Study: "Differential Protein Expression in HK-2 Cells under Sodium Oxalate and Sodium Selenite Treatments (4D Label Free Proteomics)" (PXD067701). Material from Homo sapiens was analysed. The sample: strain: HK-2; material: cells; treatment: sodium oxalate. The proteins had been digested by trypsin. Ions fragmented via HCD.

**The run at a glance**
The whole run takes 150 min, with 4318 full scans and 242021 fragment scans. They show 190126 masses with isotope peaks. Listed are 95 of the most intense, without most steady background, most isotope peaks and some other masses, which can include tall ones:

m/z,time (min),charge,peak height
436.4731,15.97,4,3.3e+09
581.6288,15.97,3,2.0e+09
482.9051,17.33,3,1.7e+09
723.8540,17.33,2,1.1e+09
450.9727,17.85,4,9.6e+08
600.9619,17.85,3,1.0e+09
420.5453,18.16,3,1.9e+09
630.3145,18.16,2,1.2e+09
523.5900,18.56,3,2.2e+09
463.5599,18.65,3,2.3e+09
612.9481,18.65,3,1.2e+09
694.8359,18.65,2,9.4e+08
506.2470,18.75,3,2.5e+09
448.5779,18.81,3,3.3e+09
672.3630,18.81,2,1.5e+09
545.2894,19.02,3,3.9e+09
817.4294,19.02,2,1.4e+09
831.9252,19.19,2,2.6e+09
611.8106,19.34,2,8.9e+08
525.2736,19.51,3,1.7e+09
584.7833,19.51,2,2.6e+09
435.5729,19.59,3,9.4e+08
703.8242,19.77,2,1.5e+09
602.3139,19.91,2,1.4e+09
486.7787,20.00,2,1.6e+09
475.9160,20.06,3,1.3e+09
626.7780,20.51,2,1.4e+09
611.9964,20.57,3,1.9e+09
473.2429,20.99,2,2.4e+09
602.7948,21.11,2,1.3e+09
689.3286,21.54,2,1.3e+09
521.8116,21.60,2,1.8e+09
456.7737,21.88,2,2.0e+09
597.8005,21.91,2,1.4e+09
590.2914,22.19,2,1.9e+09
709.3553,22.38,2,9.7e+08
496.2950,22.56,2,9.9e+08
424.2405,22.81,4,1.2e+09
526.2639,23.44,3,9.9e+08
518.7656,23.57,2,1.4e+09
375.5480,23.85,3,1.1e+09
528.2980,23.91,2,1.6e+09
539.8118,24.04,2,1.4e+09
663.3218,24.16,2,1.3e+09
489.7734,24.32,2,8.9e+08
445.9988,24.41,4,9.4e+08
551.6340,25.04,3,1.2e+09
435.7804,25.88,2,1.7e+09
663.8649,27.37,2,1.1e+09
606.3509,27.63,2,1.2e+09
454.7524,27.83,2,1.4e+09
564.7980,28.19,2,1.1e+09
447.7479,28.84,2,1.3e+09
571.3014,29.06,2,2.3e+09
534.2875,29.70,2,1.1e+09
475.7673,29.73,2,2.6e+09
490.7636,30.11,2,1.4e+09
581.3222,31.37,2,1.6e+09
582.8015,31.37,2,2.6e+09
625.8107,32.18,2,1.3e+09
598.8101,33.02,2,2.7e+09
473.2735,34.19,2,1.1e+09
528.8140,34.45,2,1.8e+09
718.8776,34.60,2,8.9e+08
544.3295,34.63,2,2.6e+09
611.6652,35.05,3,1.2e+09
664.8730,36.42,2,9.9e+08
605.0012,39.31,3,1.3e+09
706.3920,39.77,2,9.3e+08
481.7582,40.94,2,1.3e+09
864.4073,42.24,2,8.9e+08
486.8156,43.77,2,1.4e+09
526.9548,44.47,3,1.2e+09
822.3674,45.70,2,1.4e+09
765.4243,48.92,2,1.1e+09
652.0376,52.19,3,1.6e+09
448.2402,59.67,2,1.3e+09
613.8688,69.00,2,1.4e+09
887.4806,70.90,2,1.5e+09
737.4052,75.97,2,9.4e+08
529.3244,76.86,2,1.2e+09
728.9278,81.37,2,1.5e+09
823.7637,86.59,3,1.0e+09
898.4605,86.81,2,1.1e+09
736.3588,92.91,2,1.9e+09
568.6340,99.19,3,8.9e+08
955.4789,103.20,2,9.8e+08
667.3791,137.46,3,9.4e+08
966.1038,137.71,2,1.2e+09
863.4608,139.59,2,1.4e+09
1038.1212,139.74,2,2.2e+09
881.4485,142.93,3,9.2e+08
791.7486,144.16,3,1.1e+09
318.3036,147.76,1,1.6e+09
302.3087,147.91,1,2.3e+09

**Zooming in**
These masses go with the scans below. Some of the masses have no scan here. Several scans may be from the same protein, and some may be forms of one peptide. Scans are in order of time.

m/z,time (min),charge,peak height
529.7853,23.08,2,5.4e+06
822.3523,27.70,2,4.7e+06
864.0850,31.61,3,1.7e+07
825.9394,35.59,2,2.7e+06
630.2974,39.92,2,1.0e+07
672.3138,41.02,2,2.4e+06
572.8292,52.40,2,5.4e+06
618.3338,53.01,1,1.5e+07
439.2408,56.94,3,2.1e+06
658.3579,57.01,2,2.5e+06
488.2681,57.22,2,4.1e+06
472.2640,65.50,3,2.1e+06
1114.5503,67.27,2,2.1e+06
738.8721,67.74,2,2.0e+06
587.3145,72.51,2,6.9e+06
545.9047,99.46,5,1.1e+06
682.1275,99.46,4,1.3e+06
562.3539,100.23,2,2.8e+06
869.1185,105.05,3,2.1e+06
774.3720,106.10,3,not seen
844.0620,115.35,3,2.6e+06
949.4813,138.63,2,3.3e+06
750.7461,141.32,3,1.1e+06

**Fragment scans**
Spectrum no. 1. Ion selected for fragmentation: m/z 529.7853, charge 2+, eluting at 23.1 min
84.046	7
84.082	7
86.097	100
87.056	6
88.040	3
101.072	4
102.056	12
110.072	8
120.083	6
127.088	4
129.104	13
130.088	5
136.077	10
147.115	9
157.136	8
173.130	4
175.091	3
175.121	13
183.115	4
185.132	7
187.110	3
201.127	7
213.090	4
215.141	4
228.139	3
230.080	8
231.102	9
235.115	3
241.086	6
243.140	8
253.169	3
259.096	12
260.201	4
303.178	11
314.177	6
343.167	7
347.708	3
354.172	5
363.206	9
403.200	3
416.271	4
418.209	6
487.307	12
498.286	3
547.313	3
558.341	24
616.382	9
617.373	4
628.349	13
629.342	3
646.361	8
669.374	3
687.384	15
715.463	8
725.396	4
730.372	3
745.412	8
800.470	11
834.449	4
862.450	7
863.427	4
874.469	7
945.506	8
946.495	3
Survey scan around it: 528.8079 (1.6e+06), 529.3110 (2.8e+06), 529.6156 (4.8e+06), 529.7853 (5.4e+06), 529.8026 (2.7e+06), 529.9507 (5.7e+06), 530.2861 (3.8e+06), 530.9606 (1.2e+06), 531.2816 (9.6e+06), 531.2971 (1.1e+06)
Putative IDs:
  EELEAALQR - 0.99
Source protein: Keratin, type II cytoskeletal 7 (KRT7, P08729) (or a close relative)
Annotation:
Imm-E-H2O	84.046
Imm-L/I	86.097
Imm-Q	101.072
a1	102.056
internal AL-CO	157.136
y1	175.121
internal AL	185.132
a2	231.102
b2-H2O	241.086
b2	259.096
y2	303.178
internal LEA	314.177
b3-H2O	354.172
y3	416.271
y4	487.307
y5	558.341
y6-H2O	669.374
y6	687.384
y7	800.470

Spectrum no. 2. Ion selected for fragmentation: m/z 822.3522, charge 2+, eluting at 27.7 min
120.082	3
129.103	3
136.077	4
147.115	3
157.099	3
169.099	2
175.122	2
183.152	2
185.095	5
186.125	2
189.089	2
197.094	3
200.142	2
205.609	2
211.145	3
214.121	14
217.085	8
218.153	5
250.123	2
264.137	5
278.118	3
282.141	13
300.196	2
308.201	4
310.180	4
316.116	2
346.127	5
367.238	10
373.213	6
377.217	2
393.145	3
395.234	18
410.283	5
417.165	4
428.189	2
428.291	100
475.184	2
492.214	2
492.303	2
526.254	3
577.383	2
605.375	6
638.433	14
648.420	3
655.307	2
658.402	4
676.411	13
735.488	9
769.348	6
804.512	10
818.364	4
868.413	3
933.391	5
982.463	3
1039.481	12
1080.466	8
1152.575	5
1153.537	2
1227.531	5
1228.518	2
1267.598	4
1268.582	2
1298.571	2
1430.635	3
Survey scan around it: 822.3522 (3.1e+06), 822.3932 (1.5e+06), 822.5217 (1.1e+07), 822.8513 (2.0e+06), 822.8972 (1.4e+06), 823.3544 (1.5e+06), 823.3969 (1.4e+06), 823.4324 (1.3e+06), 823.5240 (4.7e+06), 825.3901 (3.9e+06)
Putative IDs:
  TDEAFFDSENDPEK - 0.90
Source protein: HEAT repeat-containing protein 1 (HEATR1, Q9H583)
Annotation:
Imm-F	120.082
y1-H2O	129.103
y1	147.115
a2	189.089
b2	217.085
b3	346.127
y3	373.213
b4	417.165
y7	818.364
y8	933.391
y9	1080.466
y10	1227.531
y11	1298.571

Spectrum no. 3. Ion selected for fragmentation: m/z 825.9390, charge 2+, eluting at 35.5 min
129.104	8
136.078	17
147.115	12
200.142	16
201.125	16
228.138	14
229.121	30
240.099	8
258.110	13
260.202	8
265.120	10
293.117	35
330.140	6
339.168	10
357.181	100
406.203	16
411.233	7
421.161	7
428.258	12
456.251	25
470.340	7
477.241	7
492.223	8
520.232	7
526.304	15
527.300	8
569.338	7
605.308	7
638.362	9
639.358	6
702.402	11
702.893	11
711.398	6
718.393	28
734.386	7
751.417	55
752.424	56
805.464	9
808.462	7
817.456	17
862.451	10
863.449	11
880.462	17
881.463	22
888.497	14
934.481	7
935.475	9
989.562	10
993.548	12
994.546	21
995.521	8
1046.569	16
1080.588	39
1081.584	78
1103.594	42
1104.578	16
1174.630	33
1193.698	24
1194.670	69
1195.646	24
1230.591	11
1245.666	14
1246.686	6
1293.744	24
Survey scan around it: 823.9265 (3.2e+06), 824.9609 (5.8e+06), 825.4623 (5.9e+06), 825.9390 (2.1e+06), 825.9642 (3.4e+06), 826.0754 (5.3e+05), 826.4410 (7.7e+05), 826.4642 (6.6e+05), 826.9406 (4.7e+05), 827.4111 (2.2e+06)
Putative IDs:
  YELAAGGTAVGTGLNTR - 0.99
Source protein: Fumarate hydratase, mitochondrial (FH, P07954)
Annotation:
Imm-Y	136.078
internal AVG	228.138
a2	265.120
b2	293.117
b3	406.203
b4	477.241
y7	718.393
y8	817.456
y9	888.497
y11	1046.569
y12	1103.594
y13	1174.630
y14	1245.666

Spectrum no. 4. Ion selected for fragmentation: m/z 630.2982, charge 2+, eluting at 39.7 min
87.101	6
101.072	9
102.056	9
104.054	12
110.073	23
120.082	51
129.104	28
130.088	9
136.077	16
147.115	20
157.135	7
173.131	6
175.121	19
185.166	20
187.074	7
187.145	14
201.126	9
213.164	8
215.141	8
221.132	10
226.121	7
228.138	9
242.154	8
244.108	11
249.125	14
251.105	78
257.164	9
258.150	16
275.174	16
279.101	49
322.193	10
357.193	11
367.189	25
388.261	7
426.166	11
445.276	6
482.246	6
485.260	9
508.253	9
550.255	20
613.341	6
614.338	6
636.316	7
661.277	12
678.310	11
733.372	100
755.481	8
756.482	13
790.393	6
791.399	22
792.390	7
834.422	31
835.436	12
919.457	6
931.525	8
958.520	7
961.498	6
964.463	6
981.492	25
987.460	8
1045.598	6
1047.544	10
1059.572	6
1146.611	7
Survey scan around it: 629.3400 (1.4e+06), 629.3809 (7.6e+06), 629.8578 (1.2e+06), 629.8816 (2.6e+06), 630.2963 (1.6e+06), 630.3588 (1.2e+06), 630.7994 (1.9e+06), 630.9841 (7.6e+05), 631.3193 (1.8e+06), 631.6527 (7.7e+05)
Putative IDs:
  DYFTPQGEFR - 0.99
Source protein: Dolichyl-diphosphooligosaccharide--protein glycosyltransferase subunit STT3B (STT3B, Q8TCJ2)
Annotation:
Imm-Q	101.072
Imm-E	102.056
Imm-F	120.082
Imm-Y	136.077
y1	175.121
internal GE	187.074
internal FT-CO	221.132
internal PQ	226.121
internal FT	249.125
a2	251.105
b2	279.101
y2	322.193
y6++	367.189
b3	426.166
y8-H2O++	482.246
y4	508.253
y5	636.316
y6	733.372
y7	834.422
y8-NH3	964.463
y8	981.492

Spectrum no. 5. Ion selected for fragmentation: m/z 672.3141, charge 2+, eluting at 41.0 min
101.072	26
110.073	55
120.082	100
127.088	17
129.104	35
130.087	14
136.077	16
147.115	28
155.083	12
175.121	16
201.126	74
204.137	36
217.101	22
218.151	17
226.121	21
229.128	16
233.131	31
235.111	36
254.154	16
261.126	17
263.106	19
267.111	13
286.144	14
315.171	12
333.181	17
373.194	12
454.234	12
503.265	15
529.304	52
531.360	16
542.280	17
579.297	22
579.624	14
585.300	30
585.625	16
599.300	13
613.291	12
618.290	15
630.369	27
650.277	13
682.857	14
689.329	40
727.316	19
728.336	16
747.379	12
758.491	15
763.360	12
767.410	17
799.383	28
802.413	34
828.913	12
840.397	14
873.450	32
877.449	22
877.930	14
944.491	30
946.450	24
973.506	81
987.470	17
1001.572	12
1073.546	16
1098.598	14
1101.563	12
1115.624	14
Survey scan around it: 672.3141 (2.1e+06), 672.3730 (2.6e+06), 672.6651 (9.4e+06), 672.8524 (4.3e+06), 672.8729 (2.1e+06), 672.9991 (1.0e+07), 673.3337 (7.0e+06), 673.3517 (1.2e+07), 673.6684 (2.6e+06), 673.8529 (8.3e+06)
Putative IDs:
  GPNEFAEFYNR - 0.85
  something else - 0.15
Source protein: Splicing factor 3A subunit 3 (SF3A3, Q12874)
Annotation:
Imm-F	120.082
a2	127.088
Imm-Y	136.077
b2	155.083
y1	175.121
y4	599.300
b7-H2O	727.316
y6	799.383
y7	946.450

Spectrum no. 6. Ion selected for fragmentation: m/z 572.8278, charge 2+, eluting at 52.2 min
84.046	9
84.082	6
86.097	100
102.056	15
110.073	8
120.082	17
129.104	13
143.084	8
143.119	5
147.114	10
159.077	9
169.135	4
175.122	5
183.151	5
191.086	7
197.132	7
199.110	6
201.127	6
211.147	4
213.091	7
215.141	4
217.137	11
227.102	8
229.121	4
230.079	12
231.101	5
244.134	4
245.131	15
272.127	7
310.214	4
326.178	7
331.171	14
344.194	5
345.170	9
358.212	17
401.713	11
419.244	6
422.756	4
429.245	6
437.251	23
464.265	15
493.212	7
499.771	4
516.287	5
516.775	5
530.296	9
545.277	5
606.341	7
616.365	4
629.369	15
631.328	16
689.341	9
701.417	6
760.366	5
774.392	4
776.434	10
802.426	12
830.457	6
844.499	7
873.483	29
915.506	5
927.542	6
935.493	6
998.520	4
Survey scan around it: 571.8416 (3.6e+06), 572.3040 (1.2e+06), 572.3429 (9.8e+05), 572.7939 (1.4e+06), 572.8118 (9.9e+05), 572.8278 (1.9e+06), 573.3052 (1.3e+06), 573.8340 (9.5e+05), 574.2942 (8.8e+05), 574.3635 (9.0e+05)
Putative IDs:
  TGLPFVTAPNK - 0.99
Source protein: Fumarate hydratase, mitochondrial (FH, P07954)
Annotation:
Imm-K-NH3	84.082
Imm-L/I	86.097
Imm-F	120.082
y1-H2O	129.104
y1	147.114
b2	159.077
internal LP-CO	183.151
internal VT	201.127
internal LP	211.147
internal PF-CO	217.137
y2-NH3	244.134
internal PF	245.131
y3	358.212
y4	429.245
y8++	437.251
b5	516.287
y5	530.296
y6	629.369
y7	776.434
y8	873.483
b10	998.520

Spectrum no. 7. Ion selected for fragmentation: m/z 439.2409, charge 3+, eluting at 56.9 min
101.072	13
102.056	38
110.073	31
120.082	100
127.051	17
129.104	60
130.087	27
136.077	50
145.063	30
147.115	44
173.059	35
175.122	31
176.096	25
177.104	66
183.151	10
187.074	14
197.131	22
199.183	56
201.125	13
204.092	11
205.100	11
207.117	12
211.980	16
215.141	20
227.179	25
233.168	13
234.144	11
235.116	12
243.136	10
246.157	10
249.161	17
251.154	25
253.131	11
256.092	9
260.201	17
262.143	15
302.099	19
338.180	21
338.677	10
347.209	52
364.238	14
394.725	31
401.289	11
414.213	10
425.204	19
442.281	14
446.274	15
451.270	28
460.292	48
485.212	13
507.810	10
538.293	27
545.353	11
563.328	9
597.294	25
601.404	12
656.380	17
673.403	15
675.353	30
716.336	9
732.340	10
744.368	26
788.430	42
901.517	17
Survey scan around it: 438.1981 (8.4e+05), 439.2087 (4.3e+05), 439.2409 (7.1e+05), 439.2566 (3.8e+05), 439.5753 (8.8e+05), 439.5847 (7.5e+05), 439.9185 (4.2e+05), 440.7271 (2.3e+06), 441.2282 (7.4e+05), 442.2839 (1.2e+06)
Putative IDs:
  DGEIILHLYDK - 0.99
Source protein: Asparagine synthetase [glutamine-hydrolyzing] (ASNS, P08243)
Annotation:
Imm-E	102.056
Imm-H	110.073
y1-H2O	129.104
y1-NH3	130.087
Imm-Y	136.077
a2	145.063
y1	147.115
b2	173.059
y2	262.143
b3	302.099
y5++	338.180
internal ILH	364.238
y6++	394.725
y3	425.204
y7++	451.270
y8++	507.810
y4	538.293
y9-H2O++	563.328
y5	675.353
y6	788.430
y7	901.517

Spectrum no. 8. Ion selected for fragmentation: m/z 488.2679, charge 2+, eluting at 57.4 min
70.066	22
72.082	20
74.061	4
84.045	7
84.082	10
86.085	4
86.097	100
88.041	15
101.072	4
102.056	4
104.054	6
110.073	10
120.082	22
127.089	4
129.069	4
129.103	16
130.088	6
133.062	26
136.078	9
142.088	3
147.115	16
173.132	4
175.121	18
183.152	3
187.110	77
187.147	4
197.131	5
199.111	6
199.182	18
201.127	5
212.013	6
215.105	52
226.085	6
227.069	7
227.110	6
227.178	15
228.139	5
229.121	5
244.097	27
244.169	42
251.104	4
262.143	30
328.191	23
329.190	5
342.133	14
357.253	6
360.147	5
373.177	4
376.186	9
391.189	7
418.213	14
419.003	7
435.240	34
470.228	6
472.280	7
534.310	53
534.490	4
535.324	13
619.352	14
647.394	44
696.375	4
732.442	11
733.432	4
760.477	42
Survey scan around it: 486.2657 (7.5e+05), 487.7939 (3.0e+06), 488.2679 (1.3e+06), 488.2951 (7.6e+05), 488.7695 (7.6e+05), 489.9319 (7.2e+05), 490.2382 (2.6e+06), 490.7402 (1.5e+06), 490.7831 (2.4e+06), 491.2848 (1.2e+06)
Putative IDs:
  DQLFDIPK - 0.99
Source protein: Splicing factor 3A subunit 3 (SF3A3, Q12874)
Annotation:
Imm-P	70.066
Imm-Q-NH3	84.045
Imm-K-NH3	84.082
Imm-L/I	86.097
a1	88.041
Imm-Q	101.072
Imm-F	120.082
y1-H2O	129.103
y1-NH3	130.088
y1	147.115
b2-H2O	226.085
b2-NH3	227.069
b2	244.097
y2	244.169
a3	329.190
y3	357.253
y4	472.280
y5	619.352
y6	732.442

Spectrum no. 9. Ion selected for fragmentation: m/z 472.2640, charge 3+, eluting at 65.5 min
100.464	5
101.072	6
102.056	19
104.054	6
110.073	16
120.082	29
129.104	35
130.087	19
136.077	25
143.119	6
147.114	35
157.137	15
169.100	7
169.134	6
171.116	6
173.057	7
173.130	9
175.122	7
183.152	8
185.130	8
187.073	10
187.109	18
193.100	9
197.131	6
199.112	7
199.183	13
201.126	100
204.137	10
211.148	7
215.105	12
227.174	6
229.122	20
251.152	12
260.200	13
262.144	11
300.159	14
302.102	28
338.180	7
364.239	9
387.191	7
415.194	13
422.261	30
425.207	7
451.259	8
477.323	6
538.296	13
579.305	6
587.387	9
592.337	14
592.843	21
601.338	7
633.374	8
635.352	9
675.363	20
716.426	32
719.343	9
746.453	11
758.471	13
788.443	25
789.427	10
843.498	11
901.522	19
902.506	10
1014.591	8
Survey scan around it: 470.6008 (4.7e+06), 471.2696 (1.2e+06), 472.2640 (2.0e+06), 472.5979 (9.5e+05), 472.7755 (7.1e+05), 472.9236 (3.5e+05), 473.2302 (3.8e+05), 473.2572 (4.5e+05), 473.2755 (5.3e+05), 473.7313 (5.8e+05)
Compared with scan 7, this peptide measures about 99.07 Da heavier. Recurring here: that scan's y2, y3, y4, y5, y5++, y6, y7 and y7++.
Putative IDs:
  VDGEIILHLYDK - 0.99
Source protein: Asparagine synthetase [glutamine-hydrolyzing] (ASNS, P08243)
Annotation:
Imm-E	102.056
Imm-H	110.073
y1-H2O	129.104
y1-NH3	130.087
Imm-Y	136.077
y1	147.114
a2	187.109
b2	215.105
y2	262.144
internal GEI	300.159
internal DGE	302.102
y5++	338.180
internal ILH	364.239
y3	425.207
y7++	451.259
internal IILH	477.323
y4	538.296
y10-NH3++	592.337
y5	675.363
y6	788.443
y7	901.522
y8	1014.591

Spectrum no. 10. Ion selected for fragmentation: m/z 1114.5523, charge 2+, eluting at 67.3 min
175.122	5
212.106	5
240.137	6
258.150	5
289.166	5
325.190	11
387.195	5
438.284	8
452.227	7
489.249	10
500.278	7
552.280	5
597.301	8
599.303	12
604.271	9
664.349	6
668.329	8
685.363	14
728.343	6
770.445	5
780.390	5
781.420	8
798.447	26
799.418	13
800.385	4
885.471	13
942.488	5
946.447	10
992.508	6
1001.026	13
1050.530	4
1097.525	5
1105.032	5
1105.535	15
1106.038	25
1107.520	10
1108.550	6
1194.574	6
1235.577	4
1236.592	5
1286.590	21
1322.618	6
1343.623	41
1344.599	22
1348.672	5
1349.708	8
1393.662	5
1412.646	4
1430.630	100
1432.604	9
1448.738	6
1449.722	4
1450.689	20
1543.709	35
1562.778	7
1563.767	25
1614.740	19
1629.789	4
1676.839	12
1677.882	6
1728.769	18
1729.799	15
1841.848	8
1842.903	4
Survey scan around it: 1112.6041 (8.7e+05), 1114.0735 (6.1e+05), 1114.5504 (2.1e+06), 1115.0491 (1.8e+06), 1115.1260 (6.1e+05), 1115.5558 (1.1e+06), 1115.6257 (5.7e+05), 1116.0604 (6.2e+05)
Compared with scan 5, the neutral mass is about 884.48 Da heavier. The peaks in common include scan 5's y1, y4 and y7.
Putative IDs:
  KEELNAISGPNEFAEFYNR - 0.99
Source protein: Splicing factor 3A subunit 3 (SF3A3, Q12874)
Annotation:
y1	175.122
internal PN	212.106
b2-H2O	240.137
b2	258.150
y2	289.166
b3	387.195
y3	452.227
b4	500.278
b5-NH3	597.301
y4	599.303
b6-NH3	668.329
b6	685.363
y5	728.343
a7	770.445
b7-NH3	781.420
b7	798.447
b8	885.471
b9	942.488
y7	946.447
precursor-H2O++	1105.535
precursor-NH3++	1106.038
y10	1286.590
y11	1343.623
b13-NH3	1412.646
y12	1430.630
y13	1543.709
y14	1614.740
b15	1629.789
y15	1728.769
y16	1841.848

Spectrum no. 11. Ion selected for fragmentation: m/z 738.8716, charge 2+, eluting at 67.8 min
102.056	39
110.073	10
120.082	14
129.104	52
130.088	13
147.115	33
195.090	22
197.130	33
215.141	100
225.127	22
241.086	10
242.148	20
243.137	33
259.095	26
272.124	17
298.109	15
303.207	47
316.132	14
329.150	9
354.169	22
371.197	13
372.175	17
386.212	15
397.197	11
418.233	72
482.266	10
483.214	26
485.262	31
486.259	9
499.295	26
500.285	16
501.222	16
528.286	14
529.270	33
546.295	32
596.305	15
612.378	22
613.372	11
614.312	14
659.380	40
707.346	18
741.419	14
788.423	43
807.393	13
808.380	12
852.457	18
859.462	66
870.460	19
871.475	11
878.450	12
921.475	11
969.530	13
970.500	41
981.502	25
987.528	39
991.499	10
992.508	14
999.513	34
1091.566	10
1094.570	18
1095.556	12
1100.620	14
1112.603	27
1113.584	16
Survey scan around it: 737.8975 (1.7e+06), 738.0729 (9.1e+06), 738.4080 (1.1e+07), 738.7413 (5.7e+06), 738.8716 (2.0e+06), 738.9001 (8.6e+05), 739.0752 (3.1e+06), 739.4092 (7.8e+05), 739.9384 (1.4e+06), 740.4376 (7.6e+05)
Putative IDs: no reliable match

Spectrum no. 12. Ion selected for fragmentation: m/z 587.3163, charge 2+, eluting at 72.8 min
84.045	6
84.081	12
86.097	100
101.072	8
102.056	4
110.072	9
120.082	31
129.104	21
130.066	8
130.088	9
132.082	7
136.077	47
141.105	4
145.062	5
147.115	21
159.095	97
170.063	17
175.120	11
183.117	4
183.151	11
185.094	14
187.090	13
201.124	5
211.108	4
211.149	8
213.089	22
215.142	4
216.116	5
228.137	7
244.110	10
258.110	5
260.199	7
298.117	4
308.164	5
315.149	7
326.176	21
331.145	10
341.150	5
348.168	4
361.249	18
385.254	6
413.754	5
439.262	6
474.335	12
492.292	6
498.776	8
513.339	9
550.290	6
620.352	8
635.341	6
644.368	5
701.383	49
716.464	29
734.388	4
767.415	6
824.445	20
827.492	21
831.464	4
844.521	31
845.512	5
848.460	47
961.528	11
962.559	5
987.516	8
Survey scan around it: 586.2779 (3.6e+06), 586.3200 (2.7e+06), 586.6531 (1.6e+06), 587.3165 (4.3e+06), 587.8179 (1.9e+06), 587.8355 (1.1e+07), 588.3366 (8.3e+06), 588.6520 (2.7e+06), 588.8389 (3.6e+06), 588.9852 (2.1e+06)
Putative IDs:
  DPLFGMQPIR - 0.99
Source protein: Asparagine synthetase [glutamine-hydrolyzing] (ASNS, P08243)
Annotation:
Imm-Q-NH3	84.045
Imm-L/I	86.097
Imm-Q	101.072
Imm-F	120.082
y1	175.120
a2	185.094
b2	213.089
b3-H2O	308.164
b3	326.176
y3	385.254
y5	644.368
y6	701.383
y7	848.460
y8	961.528

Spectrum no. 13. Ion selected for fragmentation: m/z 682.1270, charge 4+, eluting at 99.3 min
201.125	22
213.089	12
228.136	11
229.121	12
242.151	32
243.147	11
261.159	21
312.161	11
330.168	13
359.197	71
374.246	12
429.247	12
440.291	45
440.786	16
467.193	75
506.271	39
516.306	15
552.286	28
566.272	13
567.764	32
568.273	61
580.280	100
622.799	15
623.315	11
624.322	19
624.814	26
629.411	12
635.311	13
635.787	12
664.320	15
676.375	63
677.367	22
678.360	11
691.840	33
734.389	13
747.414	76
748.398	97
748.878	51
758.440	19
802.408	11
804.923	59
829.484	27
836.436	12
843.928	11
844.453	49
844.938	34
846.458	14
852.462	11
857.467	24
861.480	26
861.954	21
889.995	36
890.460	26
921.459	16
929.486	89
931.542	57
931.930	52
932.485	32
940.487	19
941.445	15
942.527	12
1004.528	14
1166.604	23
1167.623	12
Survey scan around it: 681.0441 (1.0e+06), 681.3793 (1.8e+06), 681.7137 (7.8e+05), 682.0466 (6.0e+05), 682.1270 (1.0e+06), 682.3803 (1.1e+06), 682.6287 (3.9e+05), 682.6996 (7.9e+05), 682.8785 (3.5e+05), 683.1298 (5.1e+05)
Putative IDs:
  LSEMPQTHHHALLLLGTVAGIFPDK - 0.90
Source protein: HEAT repeat-containing protein 1 (HEATR1, Q9H583)
Annotation:
b2	201.125
internal VAG	228.136
internal AGI	242.151
b3-H2O	312.161
b3	330.168
y3	359.197
y4	506.271
y6	676.375
b12++	691.840
y7	747.414
b14++	804.923
y8	846.458
b15-H2O++	852.462
b15++	861.480
b16++	889.995
b17++	940.487
y10	1004.528

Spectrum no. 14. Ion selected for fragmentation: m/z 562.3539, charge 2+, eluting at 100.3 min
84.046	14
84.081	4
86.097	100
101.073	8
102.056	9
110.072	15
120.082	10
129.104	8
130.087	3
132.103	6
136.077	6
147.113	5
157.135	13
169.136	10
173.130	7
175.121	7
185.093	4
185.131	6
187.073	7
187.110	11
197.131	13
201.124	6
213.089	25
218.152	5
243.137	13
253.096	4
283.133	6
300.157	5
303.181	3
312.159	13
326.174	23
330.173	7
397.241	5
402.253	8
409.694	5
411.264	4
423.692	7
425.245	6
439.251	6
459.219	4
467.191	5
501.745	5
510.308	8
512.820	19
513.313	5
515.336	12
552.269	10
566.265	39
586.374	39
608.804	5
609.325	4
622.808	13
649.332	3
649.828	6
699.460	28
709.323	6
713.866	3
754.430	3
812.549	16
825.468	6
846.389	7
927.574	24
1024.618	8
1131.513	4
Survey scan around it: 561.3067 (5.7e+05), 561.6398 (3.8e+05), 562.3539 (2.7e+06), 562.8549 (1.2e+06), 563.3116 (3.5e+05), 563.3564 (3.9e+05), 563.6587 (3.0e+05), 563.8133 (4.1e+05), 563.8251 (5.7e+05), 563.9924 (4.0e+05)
Putative IDs:
  VPDLLAIVQR - 0.99
Source protein: HEAT repeat-containing protein 1 (HEATR1, Q9H583)
Annotation:
Imm-Q-NH3	84.046
Imm-L/I	86.097
Imm-Q	101.073
internal LA-CO	157.135
a2	169.136
y1	175.121
internal PD-CO	185.093
internal LA	185.131
b2	197.131
internal PD	213.089
y2	303.181
b3	312.159
internal PDL	326.174
y3	402.253
b4	425.245
y9++	512.820
y4	515.336
y5	586.374
y6	699.460
y7	812.549
y8	927.574

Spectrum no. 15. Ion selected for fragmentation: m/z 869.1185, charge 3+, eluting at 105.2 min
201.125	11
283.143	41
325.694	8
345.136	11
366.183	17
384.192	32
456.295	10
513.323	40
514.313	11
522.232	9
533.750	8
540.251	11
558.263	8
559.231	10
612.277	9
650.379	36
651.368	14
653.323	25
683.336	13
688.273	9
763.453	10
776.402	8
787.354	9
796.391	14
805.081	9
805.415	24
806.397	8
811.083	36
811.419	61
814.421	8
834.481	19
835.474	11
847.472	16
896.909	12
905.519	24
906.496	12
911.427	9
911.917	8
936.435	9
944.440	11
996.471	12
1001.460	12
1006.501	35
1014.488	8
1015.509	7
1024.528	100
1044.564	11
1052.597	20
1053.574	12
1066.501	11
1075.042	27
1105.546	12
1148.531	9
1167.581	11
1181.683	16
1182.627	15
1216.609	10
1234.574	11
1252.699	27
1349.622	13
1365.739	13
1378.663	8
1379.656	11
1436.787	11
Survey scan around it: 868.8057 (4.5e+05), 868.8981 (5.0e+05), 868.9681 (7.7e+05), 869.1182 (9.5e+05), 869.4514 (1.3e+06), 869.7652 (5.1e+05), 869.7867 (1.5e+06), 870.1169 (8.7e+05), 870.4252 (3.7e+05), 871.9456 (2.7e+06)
Putative IDs:
  SSPGQTPEEGAQALAEFAALHGPALR - 0.99
Source protein: Tubulin--tyrosine ligase-like protein 12 (TTLL12, Q14166)
Annotation:
y6++	325.694
y4	456.295
y5	513.323
b6-H2O	540.251
b6	558.263
y6	650.379
y7	763.453
y24+++	811.083
y24+++ 13C	811.419
y8	834.481
y9	905.519
y20-H2O++	1015.509
y20++	1024.528
y10	1052.597
b22-H2O++	1066.501
y21++	1075.042
y23++	1167.581
y12	1252.699
y13	1365.739
y14	1436.787

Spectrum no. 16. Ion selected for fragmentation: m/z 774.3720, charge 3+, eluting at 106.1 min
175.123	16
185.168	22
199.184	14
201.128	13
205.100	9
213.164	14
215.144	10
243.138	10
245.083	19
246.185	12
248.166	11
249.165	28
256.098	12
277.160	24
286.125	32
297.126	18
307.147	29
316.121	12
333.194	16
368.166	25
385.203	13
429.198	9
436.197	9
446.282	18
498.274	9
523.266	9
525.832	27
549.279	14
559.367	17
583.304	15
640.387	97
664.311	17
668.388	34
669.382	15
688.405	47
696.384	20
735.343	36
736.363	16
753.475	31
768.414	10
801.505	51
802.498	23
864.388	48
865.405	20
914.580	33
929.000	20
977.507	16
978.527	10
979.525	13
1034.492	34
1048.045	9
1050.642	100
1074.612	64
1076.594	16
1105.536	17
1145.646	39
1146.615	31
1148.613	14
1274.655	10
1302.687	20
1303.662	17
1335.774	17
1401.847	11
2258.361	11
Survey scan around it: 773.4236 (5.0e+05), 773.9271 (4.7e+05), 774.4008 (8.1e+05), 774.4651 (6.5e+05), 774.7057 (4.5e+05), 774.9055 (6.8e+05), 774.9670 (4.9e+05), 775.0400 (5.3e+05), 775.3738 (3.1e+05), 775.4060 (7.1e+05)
Putative IDs:
  LYVTYFGGDEAAGLEADLEC[Carbamidomethyl]K - 0.90
Source protein: Alanine--tRNA ligase, cytoplasmic (AARS1, P49588)
Annotation:
a2	249.165
b2	277.160
y2	307.147
y3	436.197
y4	549.279
y5	664.311
y6	735.343
y7	864.388
y9	1034.492
y10	1105.536

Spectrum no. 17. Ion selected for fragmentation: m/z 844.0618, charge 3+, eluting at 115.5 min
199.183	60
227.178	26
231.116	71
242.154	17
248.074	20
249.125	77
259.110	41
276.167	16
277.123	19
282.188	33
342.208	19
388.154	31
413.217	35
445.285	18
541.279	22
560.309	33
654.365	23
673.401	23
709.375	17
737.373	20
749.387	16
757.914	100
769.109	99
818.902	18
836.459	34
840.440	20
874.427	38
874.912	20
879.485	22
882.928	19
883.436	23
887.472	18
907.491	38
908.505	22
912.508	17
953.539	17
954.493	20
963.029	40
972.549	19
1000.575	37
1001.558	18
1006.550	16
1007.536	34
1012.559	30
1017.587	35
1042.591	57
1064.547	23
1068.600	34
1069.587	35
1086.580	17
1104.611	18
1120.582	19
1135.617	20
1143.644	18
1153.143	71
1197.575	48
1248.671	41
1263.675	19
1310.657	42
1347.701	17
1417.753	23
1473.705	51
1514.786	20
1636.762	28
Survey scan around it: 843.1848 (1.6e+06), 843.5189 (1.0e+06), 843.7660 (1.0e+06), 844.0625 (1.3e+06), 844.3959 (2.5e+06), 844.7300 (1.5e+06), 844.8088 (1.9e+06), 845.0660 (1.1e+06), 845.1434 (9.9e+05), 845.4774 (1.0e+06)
Putative IDs:
  EFESC[Carbamidomethyl]IQYYLENNWLQHEK - 0.99
Source protein: Small ribosomal subunit protein mS29 (DAP3, P51398)
Annotation:
a2	249.125
b2-H2O	259.110
b2	277.123
b3-H2O	388.154
y3	413.217
y4	541.279
y5	654.365
y11++	737.373
y12++	818.902
y6	840.440
y13-NH3++	874.427
y13++	882.928
y13++ 13C	883.436
y7	954.493
y9	1197.575
y10	1310.657
y11	1473.705
y12	1636.762

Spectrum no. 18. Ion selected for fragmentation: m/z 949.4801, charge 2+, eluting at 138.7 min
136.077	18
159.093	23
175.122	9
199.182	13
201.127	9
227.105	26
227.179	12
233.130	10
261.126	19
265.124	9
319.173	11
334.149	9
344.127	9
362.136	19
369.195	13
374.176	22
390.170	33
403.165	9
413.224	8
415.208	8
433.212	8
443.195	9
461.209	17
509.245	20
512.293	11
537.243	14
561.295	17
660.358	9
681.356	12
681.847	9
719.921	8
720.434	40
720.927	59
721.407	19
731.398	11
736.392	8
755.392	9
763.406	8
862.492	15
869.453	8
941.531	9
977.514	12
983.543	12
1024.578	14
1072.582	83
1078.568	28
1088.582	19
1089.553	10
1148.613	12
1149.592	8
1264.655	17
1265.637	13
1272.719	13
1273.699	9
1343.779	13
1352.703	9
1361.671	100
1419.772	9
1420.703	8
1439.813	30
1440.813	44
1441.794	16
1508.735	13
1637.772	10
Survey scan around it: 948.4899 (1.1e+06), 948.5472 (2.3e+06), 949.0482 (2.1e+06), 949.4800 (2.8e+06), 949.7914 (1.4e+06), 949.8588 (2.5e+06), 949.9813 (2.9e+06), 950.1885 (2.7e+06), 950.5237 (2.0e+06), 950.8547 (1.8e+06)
Putative IDs:
  YPEFPWTDVQAEIFR - 0.90
Source protein: Tubulin--tyrosine ligase-like protein 12 (TTLL12, Q14166)
Annotation:
Imm-Y	136.077
Imm-W	159.093
y1	175.122
a2	233.130
b2	261.126
internal PEF	374.176
b3	390.170
internal WTD	403.165
a4	509.245
b4	537.243
y11++	681.356
y6	763.406
y7	862.492
y8	977.514
y9	1078.568
y10	1264.655
y11	1361.671
y12	1508.735
y13	1637.772

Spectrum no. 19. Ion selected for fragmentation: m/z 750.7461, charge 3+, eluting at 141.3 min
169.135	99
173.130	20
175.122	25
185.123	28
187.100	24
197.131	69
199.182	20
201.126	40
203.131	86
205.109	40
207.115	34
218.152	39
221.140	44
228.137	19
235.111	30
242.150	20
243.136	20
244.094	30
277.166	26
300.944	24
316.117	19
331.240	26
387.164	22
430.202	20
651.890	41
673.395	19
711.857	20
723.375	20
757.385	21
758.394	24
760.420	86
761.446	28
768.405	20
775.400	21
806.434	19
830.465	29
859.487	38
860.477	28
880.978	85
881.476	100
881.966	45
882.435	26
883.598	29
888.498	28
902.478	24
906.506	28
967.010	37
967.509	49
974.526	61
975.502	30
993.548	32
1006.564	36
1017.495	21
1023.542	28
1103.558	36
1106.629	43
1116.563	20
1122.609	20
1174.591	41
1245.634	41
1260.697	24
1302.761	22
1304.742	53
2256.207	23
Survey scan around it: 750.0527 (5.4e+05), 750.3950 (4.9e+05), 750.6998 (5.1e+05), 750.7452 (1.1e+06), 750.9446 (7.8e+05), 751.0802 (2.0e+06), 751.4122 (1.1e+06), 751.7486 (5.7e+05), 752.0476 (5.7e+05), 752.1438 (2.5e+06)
Putative IDs:
  YASTIVSALVAAEDVSDNIIAK - 0.99
Source protein: HEAT repeat-containing protein 1 (HEATR1, Q9H583)
Annotation:
y2-NH3	201.126
a2	207.115
y2	218.152
b2	235.111
internal VAA	242.150
internal AED	316.117
y3	331.240
y6	673.395
y7	760.420
b8-H2O	775.400
y8	859.487
b9-H2O	888.498
b9	906.506
y9	974.526
y10	1103.558
y11	1174.591
y12	1245.634

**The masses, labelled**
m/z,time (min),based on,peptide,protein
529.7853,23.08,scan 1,EELEAALQR,KRT7 (or a close relative)
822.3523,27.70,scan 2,TDEAFFDSENDPEK,HEATR1
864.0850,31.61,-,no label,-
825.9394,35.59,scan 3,YELAAGGTAVGTGLNTR,FH
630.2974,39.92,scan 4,DYFTPQGEFR,STT3B
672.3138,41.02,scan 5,GPNEFAEFYNR,SF3A3
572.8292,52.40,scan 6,TGLPFVTAPNK,FH
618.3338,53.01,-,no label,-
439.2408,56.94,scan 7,DGEIILHLYDK,ASNS
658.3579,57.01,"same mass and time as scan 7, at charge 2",DGEIILHLYDK,ASNS
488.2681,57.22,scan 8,DQLFDIPK,SF3A3
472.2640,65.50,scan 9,VDGEIILHLYDK,ASNS
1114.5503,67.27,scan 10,KEELNAISGPNEFAEFYNR,SF3A3
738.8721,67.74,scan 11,no label,-
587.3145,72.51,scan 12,DPLFGMQPIR,ASNS
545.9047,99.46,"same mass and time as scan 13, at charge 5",LSEMPQTHHHALLLLGTVAGIFPDK,HEATR1
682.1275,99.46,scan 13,LSEMPQTHHHALLLLGTVAGIFPDK,HEATR1
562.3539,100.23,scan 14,VPDLLAIVQR,HEATR1
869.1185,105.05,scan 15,SSPGQTPEEGAQALAEFAALHGPALR,TTLL12
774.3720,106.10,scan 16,LYVTYFGGDEAAGLEADLEC[Carbamidomethyl]K,AARS1
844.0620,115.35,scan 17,EFESC[Carbamidomethyl]IQYYLENNWLQHEK,DAP3
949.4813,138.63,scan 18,YPEFPWTDVQAEIFR,TTLL12
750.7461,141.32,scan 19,YASTIVSALVAAEDVSDNIIAK,HEATR1

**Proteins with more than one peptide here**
- Scans 2, 13, 14 and 19: 4 peptides of HEAT repeat-containing protein 1 (HEATR1, Q9H583). These scans cover residues 220-241, 1294-1318, 1645-1654 and 1974-1987 of its 2144 residues.
- Scans 3 and 6: 2 peptides of Fumarate hydratase, mitochondrial (FH, P07954). These scans cover residues 270-286 and 301-311 of its 510 residues.
- Scans 5, 8 and 10: 3 peptides of Splicing factor 3A subunit 3 (SF3A3, Q12874). These scans cover residues 69-87 and 168-175 of its 501 residues.
- Scans 7, 9 and 12: 3 peptides of Asparagine synthetase [glutamine-hydrolyzing] (ASNS, P08243). These scans cover residues 54-63 and 96-107 of its 561 residues.
- Scans 15 and 18: 2 peptides of Tubulin--tyrosine ligase-like protein 12 (TTLL12, Q14166). These scans cover residues 15-40 and 539-553 of its 644 residues.